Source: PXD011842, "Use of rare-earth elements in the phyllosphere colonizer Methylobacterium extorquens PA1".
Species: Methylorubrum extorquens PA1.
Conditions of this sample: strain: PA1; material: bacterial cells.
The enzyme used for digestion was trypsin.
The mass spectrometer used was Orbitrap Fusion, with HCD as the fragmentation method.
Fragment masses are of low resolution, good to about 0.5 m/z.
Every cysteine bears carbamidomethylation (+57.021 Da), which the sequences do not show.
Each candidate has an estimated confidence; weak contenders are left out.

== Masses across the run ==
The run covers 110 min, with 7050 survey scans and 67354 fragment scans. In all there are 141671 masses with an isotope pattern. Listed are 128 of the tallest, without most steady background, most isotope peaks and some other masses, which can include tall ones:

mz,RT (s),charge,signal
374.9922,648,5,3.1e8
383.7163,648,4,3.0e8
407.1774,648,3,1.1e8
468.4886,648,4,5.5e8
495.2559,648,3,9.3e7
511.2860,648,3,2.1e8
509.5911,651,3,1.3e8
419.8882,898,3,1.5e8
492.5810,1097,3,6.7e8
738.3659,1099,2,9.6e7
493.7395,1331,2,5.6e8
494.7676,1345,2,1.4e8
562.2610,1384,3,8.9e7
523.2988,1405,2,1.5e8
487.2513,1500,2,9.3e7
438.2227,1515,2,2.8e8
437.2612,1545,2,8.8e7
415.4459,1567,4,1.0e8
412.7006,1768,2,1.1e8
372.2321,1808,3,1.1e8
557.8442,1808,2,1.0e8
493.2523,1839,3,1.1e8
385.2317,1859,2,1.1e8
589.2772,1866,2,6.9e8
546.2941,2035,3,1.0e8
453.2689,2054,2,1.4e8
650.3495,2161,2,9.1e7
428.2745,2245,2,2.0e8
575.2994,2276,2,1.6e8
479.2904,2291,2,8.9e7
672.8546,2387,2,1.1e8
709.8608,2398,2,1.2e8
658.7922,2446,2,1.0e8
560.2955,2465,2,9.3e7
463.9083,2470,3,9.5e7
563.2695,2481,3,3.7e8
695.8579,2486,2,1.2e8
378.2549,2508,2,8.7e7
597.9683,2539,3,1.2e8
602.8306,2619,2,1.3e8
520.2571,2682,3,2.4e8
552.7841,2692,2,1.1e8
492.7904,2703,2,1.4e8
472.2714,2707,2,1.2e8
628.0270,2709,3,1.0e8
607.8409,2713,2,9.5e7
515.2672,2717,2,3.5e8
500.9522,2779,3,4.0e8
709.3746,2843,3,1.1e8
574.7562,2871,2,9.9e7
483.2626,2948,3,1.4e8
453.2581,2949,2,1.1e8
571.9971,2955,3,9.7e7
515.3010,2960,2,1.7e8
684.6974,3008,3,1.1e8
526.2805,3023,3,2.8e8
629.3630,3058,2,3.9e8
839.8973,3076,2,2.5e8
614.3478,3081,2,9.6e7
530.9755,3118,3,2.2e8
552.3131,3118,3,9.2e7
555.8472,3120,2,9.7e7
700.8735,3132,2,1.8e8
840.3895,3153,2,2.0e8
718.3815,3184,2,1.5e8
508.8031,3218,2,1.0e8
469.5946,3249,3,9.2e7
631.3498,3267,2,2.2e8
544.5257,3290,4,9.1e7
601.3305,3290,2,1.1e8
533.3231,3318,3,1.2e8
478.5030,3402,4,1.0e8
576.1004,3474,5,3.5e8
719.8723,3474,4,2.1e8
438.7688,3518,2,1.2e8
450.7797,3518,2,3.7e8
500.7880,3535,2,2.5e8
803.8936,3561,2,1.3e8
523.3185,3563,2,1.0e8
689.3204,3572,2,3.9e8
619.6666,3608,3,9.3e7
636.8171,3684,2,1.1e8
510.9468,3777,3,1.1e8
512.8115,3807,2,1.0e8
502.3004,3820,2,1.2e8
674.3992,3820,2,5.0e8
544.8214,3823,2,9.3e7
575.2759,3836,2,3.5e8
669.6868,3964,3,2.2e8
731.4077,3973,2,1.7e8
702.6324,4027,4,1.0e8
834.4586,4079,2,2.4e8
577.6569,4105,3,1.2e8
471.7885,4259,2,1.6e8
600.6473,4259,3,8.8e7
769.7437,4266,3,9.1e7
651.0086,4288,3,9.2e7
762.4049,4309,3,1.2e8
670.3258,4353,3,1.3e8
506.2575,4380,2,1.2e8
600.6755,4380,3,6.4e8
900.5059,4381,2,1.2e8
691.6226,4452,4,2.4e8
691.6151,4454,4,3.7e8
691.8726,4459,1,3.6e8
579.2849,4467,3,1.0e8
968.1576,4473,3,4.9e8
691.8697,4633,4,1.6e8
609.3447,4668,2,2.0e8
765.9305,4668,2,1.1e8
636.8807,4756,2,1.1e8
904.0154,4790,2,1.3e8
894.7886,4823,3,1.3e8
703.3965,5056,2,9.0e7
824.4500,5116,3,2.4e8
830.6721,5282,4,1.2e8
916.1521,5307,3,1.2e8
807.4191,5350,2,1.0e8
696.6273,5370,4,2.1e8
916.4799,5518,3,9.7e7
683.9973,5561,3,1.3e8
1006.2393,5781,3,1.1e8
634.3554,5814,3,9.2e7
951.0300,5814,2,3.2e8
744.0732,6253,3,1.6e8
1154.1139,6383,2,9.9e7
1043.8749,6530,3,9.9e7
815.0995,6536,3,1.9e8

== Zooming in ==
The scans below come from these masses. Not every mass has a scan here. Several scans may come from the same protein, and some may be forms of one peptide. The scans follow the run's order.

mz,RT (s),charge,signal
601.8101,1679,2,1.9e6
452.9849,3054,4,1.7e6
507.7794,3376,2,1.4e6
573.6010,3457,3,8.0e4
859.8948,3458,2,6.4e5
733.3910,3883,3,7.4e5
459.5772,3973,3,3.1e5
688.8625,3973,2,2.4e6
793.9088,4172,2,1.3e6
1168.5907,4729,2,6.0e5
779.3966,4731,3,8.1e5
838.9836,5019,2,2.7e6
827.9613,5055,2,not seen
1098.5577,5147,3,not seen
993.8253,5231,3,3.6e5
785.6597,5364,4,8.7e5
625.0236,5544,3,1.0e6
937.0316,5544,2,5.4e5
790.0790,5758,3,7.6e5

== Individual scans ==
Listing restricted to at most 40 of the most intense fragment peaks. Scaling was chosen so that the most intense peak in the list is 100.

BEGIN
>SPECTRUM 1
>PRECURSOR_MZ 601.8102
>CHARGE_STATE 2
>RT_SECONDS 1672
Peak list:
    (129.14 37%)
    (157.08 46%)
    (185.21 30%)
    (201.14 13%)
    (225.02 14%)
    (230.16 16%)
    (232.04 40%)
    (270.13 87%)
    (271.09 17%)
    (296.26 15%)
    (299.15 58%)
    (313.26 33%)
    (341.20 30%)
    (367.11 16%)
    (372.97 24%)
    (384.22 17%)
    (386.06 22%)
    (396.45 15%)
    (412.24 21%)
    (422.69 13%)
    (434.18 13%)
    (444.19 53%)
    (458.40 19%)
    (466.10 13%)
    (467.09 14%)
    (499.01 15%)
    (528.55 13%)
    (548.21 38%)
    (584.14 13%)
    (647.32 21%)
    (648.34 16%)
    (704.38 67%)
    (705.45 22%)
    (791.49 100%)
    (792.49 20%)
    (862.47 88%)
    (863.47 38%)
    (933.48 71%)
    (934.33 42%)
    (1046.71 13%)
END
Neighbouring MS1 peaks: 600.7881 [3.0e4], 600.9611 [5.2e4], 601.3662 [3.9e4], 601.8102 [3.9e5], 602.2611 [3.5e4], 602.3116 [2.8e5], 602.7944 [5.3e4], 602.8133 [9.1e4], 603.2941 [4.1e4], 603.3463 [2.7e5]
Marked peaks: {"a2": 129.14, "b2": 157.08, "y2": 232.04, "b3": 270.13, "a4": 313.26, "b4": 341.20, "a5": 384.22, "y8^2+": 396.45, "b5": 412.24, "y9-H2O^2+": 422.69, "y4": 434.18, "y10-H2O^2+": 458.40, "y5": 548.21, "y6": 647.32, "y7": 704.38, "y7 isotope": 705.45, "y8": 791.49, "y8 isotope": 792.49, "y9": 862.47, "y9 isotope": 863.47, "y10": 933.48, "y10 isotope": 934.33}
Sequence: GVIAASGVNSDGR (confidence 99%)
From: SDR family NAD(P)-dependent oxidoreductase (KEC54_10655, A0AAX3WK37, Methylorubrum extorquens)

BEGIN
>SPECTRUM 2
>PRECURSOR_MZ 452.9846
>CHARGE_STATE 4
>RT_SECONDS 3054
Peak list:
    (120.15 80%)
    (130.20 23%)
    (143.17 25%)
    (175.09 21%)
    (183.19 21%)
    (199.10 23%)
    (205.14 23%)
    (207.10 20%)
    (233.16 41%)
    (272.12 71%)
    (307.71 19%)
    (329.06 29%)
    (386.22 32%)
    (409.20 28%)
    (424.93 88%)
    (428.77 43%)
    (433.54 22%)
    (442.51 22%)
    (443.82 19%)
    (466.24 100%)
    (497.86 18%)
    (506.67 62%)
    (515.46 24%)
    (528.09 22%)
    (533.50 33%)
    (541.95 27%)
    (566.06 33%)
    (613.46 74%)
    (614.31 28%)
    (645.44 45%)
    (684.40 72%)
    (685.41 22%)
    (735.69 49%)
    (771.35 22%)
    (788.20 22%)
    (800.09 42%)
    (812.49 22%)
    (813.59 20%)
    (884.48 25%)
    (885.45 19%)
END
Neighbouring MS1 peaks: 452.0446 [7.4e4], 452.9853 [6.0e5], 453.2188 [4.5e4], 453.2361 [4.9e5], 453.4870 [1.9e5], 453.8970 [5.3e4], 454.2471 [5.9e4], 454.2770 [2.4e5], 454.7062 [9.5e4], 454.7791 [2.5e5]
Marked peaks: {"Imm-F": 120.15, "y1": 175.09, "a2": 183.19, "y3^2+": 205.14, "y2": 272.12, "y3": 409.20, "y4": 466.24, "y9-H2O^2+": 497.86, "y9^2+": 506.67, "y14^3+": 566.06, "y5": 613.46, "y5 isotope": 614.31, "y6": 684.40, "y6 isotope": 685.41, "y12^2+": 735.69, "y13^2+": 800.09, "y7": 812.49, "b7": 884.48}
Sequence: IPEDRWSLQAFGHPR (confidence 99%)
From: SDR family NAD(P)-dependent oxidoreductase (KEC54_10655, A0AAX3WK37, Methylorubrum extorquens)

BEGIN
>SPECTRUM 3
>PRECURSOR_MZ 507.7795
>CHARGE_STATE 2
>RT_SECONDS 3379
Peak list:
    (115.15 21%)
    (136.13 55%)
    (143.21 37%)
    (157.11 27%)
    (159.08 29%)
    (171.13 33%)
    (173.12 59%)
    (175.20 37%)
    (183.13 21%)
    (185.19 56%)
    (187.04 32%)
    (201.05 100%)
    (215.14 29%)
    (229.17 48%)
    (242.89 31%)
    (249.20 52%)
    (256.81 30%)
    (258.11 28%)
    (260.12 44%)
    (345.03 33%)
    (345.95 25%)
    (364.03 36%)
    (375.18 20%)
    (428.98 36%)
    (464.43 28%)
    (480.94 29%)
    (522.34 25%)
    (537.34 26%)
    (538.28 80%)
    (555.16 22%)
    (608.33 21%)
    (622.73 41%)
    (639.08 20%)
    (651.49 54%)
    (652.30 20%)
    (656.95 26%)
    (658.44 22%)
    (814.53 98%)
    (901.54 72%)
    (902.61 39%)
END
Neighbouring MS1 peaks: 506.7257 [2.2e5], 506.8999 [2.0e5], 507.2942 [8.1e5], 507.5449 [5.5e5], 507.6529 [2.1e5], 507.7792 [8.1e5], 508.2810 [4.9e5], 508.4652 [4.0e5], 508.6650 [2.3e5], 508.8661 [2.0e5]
Marked peaks: {"Imm-Y": 136.13, "a2": 173.12, "b2-H2O": 183.13, "b2": 201.05, "y2": 260.12, "b3": 364.03, "y3": 375.18, "y4": 538.28, "y5": 651.49, "y5 isotope": 652.30, "y6": 814.53, "y7": 901.54, "y7 isotope": 902.61}
Sequence: ISYIYDLK (confidence 99%)
From: SDR family NAD(P)-dependent oxidoreductase (KEC54_10655, A0AAX3WK37, Methylorubrum extorquens)

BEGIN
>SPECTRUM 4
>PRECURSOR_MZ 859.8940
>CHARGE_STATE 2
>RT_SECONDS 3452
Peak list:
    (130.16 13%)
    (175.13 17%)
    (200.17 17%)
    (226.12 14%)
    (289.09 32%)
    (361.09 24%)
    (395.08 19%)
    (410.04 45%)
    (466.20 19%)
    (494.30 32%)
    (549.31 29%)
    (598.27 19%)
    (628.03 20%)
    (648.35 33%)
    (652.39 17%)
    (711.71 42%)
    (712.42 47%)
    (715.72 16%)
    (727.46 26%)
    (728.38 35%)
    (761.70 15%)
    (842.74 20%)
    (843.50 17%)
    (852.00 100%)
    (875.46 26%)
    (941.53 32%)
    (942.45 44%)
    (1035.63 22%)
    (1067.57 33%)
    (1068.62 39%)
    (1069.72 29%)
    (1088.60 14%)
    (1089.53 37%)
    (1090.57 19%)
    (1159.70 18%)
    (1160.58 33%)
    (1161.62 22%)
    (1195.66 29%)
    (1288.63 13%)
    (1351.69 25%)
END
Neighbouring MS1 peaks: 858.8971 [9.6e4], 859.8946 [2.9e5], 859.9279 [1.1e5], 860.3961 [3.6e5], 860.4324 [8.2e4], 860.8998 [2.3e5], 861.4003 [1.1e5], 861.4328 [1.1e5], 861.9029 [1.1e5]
Marked peaks: {"y1": 175.13, "y4": 494.30, "y9": 941.53, "y10": 1088.60, "y11": 1159.70}
Sequence: TGLCQAFSSSADGYVR (confidence 90%)
From: SDR family NAD(P)-dependent oxidoreductase (KEC54_10655, A0AAX3WK37, Methylorubrum extorquens)

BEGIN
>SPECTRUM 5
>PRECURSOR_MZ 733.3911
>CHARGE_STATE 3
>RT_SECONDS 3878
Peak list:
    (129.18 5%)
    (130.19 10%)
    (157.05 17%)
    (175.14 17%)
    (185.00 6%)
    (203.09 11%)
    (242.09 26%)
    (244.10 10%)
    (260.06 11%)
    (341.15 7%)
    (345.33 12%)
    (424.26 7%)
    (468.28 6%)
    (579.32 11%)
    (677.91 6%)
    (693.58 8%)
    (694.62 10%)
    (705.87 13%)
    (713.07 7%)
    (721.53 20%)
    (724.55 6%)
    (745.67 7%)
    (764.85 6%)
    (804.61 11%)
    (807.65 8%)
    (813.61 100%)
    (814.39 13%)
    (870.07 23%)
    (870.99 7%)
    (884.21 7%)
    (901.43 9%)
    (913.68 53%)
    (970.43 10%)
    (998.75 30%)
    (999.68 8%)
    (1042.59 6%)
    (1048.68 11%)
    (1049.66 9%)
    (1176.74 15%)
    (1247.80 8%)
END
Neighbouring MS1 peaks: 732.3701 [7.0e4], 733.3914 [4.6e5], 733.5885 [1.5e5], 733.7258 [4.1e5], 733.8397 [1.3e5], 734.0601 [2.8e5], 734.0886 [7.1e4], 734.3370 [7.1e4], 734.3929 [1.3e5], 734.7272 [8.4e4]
Marked peaks: {"y1-H2O": 157.05, "y1": 175.14, "b2-H2O": 185.00, "b2": 203.09, "b3-H2O": 242.09, "b3": 260.06, "a4": 345.33, "y5": 694.62, "y13^2+": 721.53, "y14^2+": 764.85, "y15-H2O^2+": 804.61, "y6": 807.65, "y15^2+": 813.61, "y16^2+": 870.07, "y17^2+": 913.68, "y18^2+": 970.43, "y19^2+": 998.75, "y9": 1048.68, "y9 isotope": 1049.66, "y10": 1176.74, "y11": 1247.80}
Sequence: TTGISLPSGHAQGALLEQVYR (confidence 99%)
From: SDR family NAD(P)-dependent oxidoreductase (KEC54_10655, A0AAX3WK37, Methylorubrum extorquens)

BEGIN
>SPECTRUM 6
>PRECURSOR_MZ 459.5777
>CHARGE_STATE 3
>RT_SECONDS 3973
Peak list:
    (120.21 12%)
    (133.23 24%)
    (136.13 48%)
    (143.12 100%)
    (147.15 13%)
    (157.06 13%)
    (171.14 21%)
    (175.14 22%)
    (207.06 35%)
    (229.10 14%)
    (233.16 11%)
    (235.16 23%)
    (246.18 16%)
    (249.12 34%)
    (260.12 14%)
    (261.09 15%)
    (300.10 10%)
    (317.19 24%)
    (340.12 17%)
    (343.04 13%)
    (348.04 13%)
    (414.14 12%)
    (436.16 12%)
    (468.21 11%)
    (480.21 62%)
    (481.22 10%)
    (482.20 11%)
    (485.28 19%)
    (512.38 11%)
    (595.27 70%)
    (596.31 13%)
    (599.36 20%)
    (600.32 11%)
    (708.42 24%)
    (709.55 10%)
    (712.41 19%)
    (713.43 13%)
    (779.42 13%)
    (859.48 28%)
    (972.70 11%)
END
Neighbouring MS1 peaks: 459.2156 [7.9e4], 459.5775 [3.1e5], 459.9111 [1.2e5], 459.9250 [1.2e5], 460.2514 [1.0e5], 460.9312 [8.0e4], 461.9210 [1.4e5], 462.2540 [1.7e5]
Marked peaks: {"Imm-Y": 136.13, "b2": 143.12, "y1": 175.14, "y2": 246.18, "b6^2+ or y3-NH3": 300.10, "y3": 317.19, "b5-NH3": 468.21, "y4": 480.21, "y4 isotope": 481.22, "b5": 485.28, "y5": 595.27, "y5 isotope": 596.31, "y6": 708.42, "y6 isotope": 709.55, "y7": 779.42}
Sequence: AALNDLALDYAAR (confidence 99%)
From: SDR family NAD(P)-dependent oxidoreductase (KEC54_10655, A0AAX3WK37, Methylorubrum extorquens)

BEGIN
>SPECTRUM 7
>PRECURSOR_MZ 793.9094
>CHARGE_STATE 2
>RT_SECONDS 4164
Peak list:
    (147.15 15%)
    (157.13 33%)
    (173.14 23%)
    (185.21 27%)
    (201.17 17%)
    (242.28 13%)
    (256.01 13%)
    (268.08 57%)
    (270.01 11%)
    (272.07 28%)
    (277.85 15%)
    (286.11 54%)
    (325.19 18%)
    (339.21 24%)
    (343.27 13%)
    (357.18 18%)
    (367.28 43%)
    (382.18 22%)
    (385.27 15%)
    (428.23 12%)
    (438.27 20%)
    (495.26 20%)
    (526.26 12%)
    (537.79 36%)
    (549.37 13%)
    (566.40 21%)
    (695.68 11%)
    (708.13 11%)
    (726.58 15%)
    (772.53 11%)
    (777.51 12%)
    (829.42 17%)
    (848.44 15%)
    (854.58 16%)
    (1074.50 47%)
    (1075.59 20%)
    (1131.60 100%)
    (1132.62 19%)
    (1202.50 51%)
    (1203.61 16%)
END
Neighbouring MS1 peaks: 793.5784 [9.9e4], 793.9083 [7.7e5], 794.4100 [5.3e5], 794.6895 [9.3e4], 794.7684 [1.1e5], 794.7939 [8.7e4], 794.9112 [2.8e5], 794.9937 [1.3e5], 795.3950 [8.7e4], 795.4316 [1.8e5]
Marked peaks: {"y1": 147.15, "a2": 157.13, "b2": 185.21, "b3-H2O": 268.08, "b3": 286.11, "a4": 357.18, "b4-H2O": 367.28, "b4": 385.27, "a5": 428.23, "b5-H2O": 438.27, "b6-H2O": 495.26, "y10^2+": 537.79, "y5": 549.37, "y11^2+": 566.40, "y7": 777.51, "y8": 848.44, "y10": 1074.50, "y10 isotope": 1075.59, "y11": 1131.60, "y11 isotope": 1132.62, "y12": 1202.50, "y12 isotope": 1203.61}
Sequence: AITVAGPEADIEAAMK (confidence 99%)
From: SDR family NAD(P)-dependent oxidoreductase (KEC54_10655, A0AAX3WK37, Methylorubrum extorquens)

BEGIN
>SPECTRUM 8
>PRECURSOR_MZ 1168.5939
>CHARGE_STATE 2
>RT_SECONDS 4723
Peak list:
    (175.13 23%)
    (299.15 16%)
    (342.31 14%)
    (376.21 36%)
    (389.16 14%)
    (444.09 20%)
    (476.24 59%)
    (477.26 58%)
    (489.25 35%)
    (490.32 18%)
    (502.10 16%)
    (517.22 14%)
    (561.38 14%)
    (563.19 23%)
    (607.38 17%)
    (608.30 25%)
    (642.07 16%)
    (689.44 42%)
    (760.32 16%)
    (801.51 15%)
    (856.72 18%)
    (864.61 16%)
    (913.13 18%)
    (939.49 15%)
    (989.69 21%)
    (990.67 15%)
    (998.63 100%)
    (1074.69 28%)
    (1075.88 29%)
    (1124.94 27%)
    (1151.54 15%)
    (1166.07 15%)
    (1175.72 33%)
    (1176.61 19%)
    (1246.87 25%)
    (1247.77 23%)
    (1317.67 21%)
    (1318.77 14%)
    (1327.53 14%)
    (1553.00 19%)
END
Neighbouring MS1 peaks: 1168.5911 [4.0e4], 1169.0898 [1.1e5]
Marked peaks: {"y1": 175.13, "b3": 342.31, "y3": 376.21, "y4": 489.25, "y6": 689.44, "y10": 1074.69, "y11": 1175.72, "y11 isotope": 1176.61, "y12": 1246.87, "y12 isotope": 1247.77, "y13": 1317.67, "y13 isotope": 1318.77}
Sequence: ILDPSSGDAYAATGNTLSIISNR (confidence 90%)
From: SDR family NAD(P)-dependent oxidoreductase (KEC54_10655, A0AAX3WK37, Methylorubrum extorquens)

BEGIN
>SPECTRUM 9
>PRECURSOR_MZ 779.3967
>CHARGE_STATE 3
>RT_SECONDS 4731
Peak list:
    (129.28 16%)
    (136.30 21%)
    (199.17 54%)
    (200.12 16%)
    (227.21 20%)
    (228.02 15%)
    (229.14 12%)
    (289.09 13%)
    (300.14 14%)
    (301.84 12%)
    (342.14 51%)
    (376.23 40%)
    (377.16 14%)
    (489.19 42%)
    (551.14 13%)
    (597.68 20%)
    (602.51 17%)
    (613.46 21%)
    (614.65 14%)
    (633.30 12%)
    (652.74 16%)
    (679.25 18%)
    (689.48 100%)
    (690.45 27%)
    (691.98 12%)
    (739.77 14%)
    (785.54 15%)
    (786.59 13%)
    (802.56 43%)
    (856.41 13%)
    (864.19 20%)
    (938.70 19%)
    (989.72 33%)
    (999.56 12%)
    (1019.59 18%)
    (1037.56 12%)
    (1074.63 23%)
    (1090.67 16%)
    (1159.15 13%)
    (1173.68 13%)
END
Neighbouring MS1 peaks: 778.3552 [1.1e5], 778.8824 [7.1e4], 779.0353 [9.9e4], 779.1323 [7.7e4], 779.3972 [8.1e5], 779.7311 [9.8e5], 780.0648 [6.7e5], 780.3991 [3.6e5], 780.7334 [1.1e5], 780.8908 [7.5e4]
The same neutral mass as scan 8, at another charge and at about the same time. The peaks in common include that scan's b3, y3, y4, y6 and y10.
Marked peaks: {"Imm-Y": 136.30, "a2": 199.17, "b2": 227.21, "y2": 289.09, "y5^2+": 301.84, "b3": 342.14, "y3": 376.23, "y3 isotope": 377.16, "y4": 489.19, "y5": 602.51, "b6": 613.46, "y6": 689.48, "y6 isotope": 690.45, "b8 or y7-NH3": 785.54, "y7": 802.56, "b9": 856.41, "y9-H2O": 999.56, "b10": 1019.59, "y10": 1074.63, "b11": 1090.67}
Sequence: ILDPSSGDAYAATGNTLSIISNR (confidence 99%)
From: SDR family NAD(P)-dependent oxidoreductase (KEC54_10655, A0AAX3WK37, Methylorubrum extorquens)

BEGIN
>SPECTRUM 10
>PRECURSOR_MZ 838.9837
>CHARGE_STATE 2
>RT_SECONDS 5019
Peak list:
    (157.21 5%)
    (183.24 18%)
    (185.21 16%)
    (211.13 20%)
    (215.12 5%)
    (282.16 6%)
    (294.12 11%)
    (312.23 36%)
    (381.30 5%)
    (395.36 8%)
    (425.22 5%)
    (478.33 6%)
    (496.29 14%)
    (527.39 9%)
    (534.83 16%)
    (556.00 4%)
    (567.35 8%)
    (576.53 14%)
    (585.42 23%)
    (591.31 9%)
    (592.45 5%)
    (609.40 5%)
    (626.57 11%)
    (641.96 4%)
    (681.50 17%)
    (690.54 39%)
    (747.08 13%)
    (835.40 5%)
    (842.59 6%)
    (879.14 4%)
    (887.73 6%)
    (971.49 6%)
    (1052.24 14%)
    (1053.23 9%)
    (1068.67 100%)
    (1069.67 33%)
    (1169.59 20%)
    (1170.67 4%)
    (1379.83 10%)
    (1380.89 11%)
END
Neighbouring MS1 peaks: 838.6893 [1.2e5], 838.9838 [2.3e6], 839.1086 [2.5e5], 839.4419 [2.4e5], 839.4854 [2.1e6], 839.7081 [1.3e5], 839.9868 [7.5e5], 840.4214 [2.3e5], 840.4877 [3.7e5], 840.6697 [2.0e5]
Marked peaks: {"b2": 185.21, "b4": 395.36, "y5": 527.39, "y10^2+": 534.83, "y11-H2O^2+": 576.53, "y11^2+": 585.42, "y6": 626.57, "y12^2+": 641.96, "y13-H2O^2+": 681.50, "y13^2+": 690.54, "y14^2+": 747.08, "y8": 842.59, "y9": 971.49, "y10": 1068.67, "y10 isotope": 1069.67, "y11": 1169.59, "y11 isotope": 1170.67, "y13": 1379.83}
Sequence: LALPLTPETDVPAALR (confidence 99%)
From: SDR family NAD(P)-dependent oxidoreductase (KEC54_10655, A0AAX3WK37, Methylorubrum extorquens)

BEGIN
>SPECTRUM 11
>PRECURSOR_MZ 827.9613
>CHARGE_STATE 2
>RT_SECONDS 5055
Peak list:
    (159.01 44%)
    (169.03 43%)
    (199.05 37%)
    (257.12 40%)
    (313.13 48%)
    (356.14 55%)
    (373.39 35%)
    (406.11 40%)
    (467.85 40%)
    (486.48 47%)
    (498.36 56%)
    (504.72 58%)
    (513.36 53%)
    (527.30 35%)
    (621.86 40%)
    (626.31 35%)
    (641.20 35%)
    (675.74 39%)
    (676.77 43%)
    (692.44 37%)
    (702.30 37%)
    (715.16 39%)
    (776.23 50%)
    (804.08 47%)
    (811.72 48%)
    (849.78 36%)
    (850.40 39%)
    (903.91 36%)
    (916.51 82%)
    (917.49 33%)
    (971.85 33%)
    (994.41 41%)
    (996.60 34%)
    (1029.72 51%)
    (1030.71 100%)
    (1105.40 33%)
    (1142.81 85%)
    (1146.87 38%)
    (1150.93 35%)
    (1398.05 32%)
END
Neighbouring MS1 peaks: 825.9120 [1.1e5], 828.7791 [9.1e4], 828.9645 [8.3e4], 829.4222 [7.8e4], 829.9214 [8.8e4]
Marked peaks: {"b6": 513.36, "y9": 916.51, "y9 isotope": 917.49, "y10": 1029.72, "y11": 1142.81, "y14": 1398.05}
Sequence: AEGGVVLILQSAEAAAR (confidence 90%)
From: SDR family NAD(P)-dependent oxidoreductase (KEC54_10655, A0AAX3WK37, Methylorubrum extorquens)

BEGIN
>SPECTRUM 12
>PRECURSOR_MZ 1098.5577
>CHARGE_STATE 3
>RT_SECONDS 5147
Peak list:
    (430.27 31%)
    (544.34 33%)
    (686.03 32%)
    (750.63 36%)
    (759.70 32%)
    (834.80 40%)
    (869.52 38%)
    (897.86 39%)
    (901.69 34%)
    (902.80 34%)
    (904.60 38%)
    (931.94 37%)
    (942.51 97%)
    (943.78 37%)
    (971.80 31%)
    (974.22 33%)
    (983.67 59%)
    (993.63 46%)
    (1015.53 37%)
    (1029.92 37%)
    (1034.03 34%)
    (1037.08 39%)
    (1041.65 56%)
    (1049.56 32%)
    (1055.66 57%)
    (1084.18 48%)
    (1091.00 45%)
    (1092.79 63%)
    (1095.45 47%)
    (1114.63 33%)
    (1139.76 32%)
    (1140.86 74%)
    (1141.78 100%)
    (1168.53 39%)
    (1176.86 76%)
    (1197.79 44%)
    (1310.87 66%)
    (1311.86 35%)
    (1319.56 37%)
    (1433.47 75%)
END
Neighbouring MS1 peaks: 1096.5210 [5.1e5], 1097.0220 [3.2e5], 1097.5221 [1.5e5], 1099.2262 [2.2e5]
Marked peaks: {"b5": 544.34, "y10": 942.51, "y30^3+": 993.63, "b21^2+": 1091.00, "prec-H2O^3+": 1092.79, "y12": 1114.63, "b23^2+": 1176.86, "y25^2+": 1197.79, "y14": 1310.87, "y14 isotope": 1311.86, "y27^2+": 1319.56, "y29^2+": 1433.47}
Sequence: DAEIDLDKLAFVEAHGTGTPVGDPIEAGAIGSK (confidence 90%)
From: SDR family NAD(P)-dependent oxidoreductase (KEC54_10655, A0AAX3WK37, Methylorubrum extorquens)

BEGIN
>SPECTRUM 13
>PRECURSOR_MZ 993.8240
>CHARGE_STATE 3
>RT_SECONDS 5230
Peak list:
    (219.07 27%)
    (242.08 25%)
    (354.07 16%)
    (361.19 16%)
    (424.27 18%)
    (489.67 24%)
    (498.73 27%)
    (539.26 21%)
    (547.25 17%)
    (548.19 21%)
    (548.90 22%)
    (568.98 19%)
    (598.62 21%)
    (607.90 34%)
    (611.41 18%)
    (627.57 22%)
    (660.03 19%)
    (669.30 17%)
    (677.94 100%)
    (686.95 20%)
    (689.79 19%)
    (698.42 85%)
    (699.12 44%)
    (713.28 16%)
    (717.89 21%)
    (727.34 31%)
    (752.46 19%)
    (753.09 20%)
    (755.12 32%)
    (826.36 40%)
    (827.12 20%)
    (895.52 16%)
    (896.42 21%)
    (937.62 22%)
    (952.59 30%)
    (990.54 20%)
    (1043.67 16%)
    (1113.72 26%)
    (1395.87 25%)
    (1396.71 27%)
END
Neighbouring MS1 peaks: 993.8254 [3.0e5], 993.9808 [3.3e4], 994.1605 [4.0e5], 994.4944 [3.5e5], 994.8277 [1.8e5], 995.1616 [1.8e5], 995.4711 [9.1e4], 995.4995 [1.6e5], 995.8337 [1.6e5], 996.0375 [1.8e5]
Marked peaks: {"y2": 361.19, "b5": 424.27, "y3": 547.25, "b13^2+": 607.90, "b14-H2O^2+": 627.57, "b15-H2O^2+": 677.94, "b15^2+": 686.95, "y12^2+": 698.42, "b8": 727.34, "y13^2+": 755.12, "b9": 826.36, "y7": 895.52, "b12": 1113.72, "y12": 1395.87}
Sequence: ASAGHTAMVSTVTGTVLPGAQFGAGYWWR (confidence 90%)
From: SDR family NAD(P)-dependent oxidoreductase (KEC54_10655, A0AAX3WK37, Methylorubrum extorquens)

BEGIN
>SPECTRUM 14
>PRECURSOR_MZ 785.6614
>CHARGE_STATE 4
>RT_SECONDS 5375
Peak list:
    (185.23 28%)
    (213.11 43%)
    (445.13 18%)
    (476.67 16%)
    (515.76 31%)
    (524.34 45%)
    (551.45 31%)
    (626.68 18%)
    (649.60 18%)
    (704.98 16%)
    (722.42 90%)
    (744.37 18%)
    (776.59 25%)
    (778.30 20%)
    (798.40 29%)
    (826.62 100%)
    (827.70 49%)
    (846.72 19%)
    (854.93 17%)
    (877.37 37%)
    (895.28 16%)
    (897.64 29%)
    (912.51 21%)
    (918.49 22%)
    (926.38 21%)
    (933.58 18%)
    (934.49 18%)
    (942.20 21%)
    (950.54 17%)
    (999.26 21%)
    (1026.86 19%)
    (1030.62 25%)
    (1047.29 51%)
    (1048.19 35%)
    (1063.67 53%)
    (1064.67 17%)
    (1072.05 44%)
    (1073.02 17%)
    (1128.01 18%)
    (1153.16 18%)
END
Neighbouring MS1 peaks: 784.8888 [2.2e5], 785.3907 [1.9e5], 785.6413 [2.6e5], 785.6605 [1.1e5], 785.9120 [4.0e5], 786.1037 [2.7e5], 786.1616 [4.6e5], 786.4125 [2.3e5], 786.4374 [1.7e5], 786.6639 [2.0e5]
Marked peaks: {"y9^2+": 524.34, "y6 or b7": 722.42, "b15^2+": 798.40, "y17^2+": 942.20, "y8 or b9": 950.54, "b20^2+": 1047.29, "b10": 1063.67, "b10 isotope": 1064.67, "b22^2+": 1153.16}
Sequence: ASLALEHDLLPPSLHAAELNPDIPFEAMK (confidence 90%)
From: SDR family NAD(P)-dependent oxidoreductase (KEC54_10655, A0AAX3WK37, Methylorubrum extorquens)

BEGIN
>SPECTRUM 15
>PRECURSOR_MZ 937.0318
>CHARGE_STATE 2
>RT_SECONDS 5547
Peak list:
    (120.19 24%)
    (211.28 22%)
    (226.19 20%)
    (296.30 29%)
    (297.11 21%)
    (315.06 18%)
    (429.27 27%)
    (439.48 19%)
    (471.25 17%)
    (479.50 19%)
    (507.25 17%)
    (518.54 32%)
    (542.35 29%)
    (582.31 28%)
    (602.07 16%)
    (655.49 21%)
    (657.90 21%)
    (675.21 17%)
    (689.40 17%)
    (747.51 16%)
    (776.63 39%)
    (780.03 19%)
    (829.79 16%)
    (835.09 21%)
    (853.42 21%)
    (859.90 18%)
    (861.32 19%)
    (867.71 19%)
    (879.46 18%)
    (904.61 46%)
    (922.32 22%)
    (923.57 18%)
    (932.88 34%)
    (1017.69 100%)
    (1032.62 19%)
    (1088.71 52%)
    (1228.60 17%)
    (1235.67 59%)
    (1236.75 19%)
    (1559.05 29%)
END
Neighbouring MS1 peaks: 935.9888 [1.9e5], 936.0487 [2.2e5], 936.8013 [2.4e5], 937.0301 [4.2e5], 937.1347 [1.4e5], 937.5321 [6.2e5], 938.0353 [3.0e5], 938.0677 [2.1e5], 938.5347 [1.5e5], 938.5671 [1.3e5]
Marked peaks: {"Imm-F": 120.19, "b5-H2O": 507.25, "y13^2+": 675.21, "y7": 689.40, "y8": 776.63, "y15^2+": 780.03, "y16-H2O^2+": 835.09, "y9": 904.61, "y10": 1017.69, "y11": 1088.71, "y12": 1235.67, "y12 isotope": 1236.75, "y15": 1559.05}
Sequence: VSQPLIFAIQSASTAALR (confidence 90%)
From: SDR family NAD(P)-dependent oxidoreductase (KEC54_10655, A0AAX3WK37, Methylorubrum extorquens)

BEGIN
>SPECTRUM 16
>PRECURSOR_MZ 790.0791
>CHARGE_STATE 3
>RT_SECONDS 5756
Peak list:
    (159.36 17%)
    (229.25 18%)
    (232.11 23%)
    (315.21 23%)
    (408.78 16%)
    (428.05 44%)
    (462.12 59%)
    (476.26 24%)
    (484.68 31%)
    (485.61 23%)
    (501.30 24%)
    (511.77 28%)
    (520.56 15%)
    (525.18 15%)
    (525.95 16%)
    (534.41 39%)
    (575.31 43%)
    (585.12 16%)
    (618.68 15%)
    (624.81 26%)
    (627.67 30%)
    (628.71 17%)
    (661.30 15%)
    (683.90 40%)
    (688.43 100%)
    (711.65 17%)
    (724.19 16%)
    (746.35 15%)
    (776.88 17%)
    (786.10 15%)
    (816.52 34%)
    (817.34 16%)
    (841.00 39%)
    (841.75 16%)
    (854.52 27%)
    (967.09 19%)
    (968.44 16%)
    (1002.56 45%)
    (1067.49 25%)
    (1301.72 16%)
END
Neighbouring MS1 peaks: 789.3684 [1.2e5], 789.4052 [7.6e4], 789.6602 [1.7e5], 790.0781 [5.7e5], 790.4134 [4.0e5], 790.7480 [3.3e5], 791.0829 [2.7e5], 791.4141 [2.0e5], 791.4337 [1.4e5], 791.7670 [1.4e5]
Marked peaks: {"b2 or y2": 232.11, "y7^2+": 408.78, "b8^2+": 428.05, "y4": 462.12, "b9^2+": 484.68, "b4": 501.30, "b10^2+": 534.41, "y5": 575.31, "b12^2+": 627.67, "b13^2+": 683.90, "y6": 688.43, "b14^2+": 776.88, "y7": 816.52, "y7 isotope": 817.34, "b15^2+": 841.00, "b8": 854.52, "b9": 968.44, "y8": 1002.56, "b10": 1067.49, "y11": 1301.72}
Sequence: ACRLPGAQNVEGLWQLLTEGR (confidence 99%)
From: SDR family NAD(P)-dependent oxidoreductase (KEC54_10655, A0AAX3WK37, Methylorubrum extorquens)

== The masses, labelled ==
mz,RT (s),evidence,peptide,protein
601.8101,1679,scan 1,GVIAASGVNSDGR,SDR family NAD(P)-dependent oxidoreductase (A0AAX3WK37)
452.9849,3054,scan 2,IPEDRWSLQAFGHPR,SDR family NAD(P)-dependent oxidoreductase (A0AAX3WK37)
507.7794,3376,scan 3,ISYIYDLK,SDR family NAD(P)-dependent oxidoreductase (A0AAX3WK37)
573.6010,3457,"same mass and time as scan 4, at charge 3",TGLCQAFSSSADGYVR,SDR family NAD(P)-dependent oxidoreductase (A0AAX3WK37)
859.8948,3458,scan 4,TGLCQAFSSSADGYVR,SDR family NAD(P)-dependent oxidoreductase (A0AAX3WK37)
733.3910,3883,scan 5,TTGISLPSGHAQGALLEQVYR,SDR family NAD(P)-dependent oxidoreductase (A0AAX3WK37)
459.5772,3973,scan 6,AALNDLALDYAAR,SDR family NAD(P)-dependent oxidoreductase (A0AAX3WK37)
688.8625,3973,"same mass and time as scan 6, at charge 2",AALNDLALDYAAR,SDR family NAD(P)-dependent oxidoreductase (A0AAX3WK37)
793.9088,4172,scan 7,AITVAGPEADIEAAMK,SDR family NAD(P)-dependent oxidoreductase (A0AAX3WK37)
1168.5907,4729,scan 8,ILDPSSGDAYAATGNTLSIISNR,SDR family NAD(P)-dependent oxidoreductase (A0AAX3WK37)
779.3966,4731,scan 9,ILDPSSGDAYAATGNTLSIISNR,SDR family NAD(P)-dependent oxidoreductase (A0AAX3WK37)
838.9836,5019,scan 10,LALPLTPETDVPAALR,SDR family NAD(P)-dependent oxidoreductase (A0AAX3WK37)
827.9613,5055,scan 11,AEGGVVLILQSAEAAAR,SDR family NAD(P)-dependent oxidoreductase (A0AAX3WK37)
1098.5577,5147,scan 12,DAEIDLDKLAFVEAHGTGTPVGDPIEAGAIGSK,SDR family NAD(P)-dependent oxidoreductase (A0AAX3WK37)
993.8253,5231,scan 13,ASAGHTAMVSTVTGTVLPGAQFGAGYWWR,SDR family NAD(P)-dependent oxidoreductase (A0AAX3WK37)
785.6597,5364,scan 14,ASLALEHDLLPPSLHAAELNPDIPFEAMK,SDR family NAD(P)-dependent oxidoreductase (A0AAX3WK37)
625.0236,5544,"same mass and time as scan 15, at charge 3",VSQPLIFAIQSASTAALR,SDR family NAD(P)-dependent oxidoreductase (A0AAX3WK37)
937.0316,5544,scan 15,VSQPLIFAIQSASTAALR,SDR family NAD(P)-dependent oxidoreductase (A0AAX3WK37)
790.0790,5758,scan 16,ACRLPGAQNVEGLWQLLTEGR,SDR family NAD(P)-dependent oxidoreductase (A0AAX3WK37)

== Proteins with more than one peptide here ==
- Scans 1, 2, 3, 4, 5, 6, 7, 8, 9, 10, 11, 12, 13, 14, 15 and 16: 15 peptides of SDR family NAD(P)-dependent oxidoreductase (KEC54_10655, A0AAX3WK37, Methylorubrum extorquens). These scans cover residues 13-33, 39-53, 135-165, 223-255, 262-328, 361-389, 451-463, 490-505, 590-607, 688-703 and 742-770 of its 2468 residues.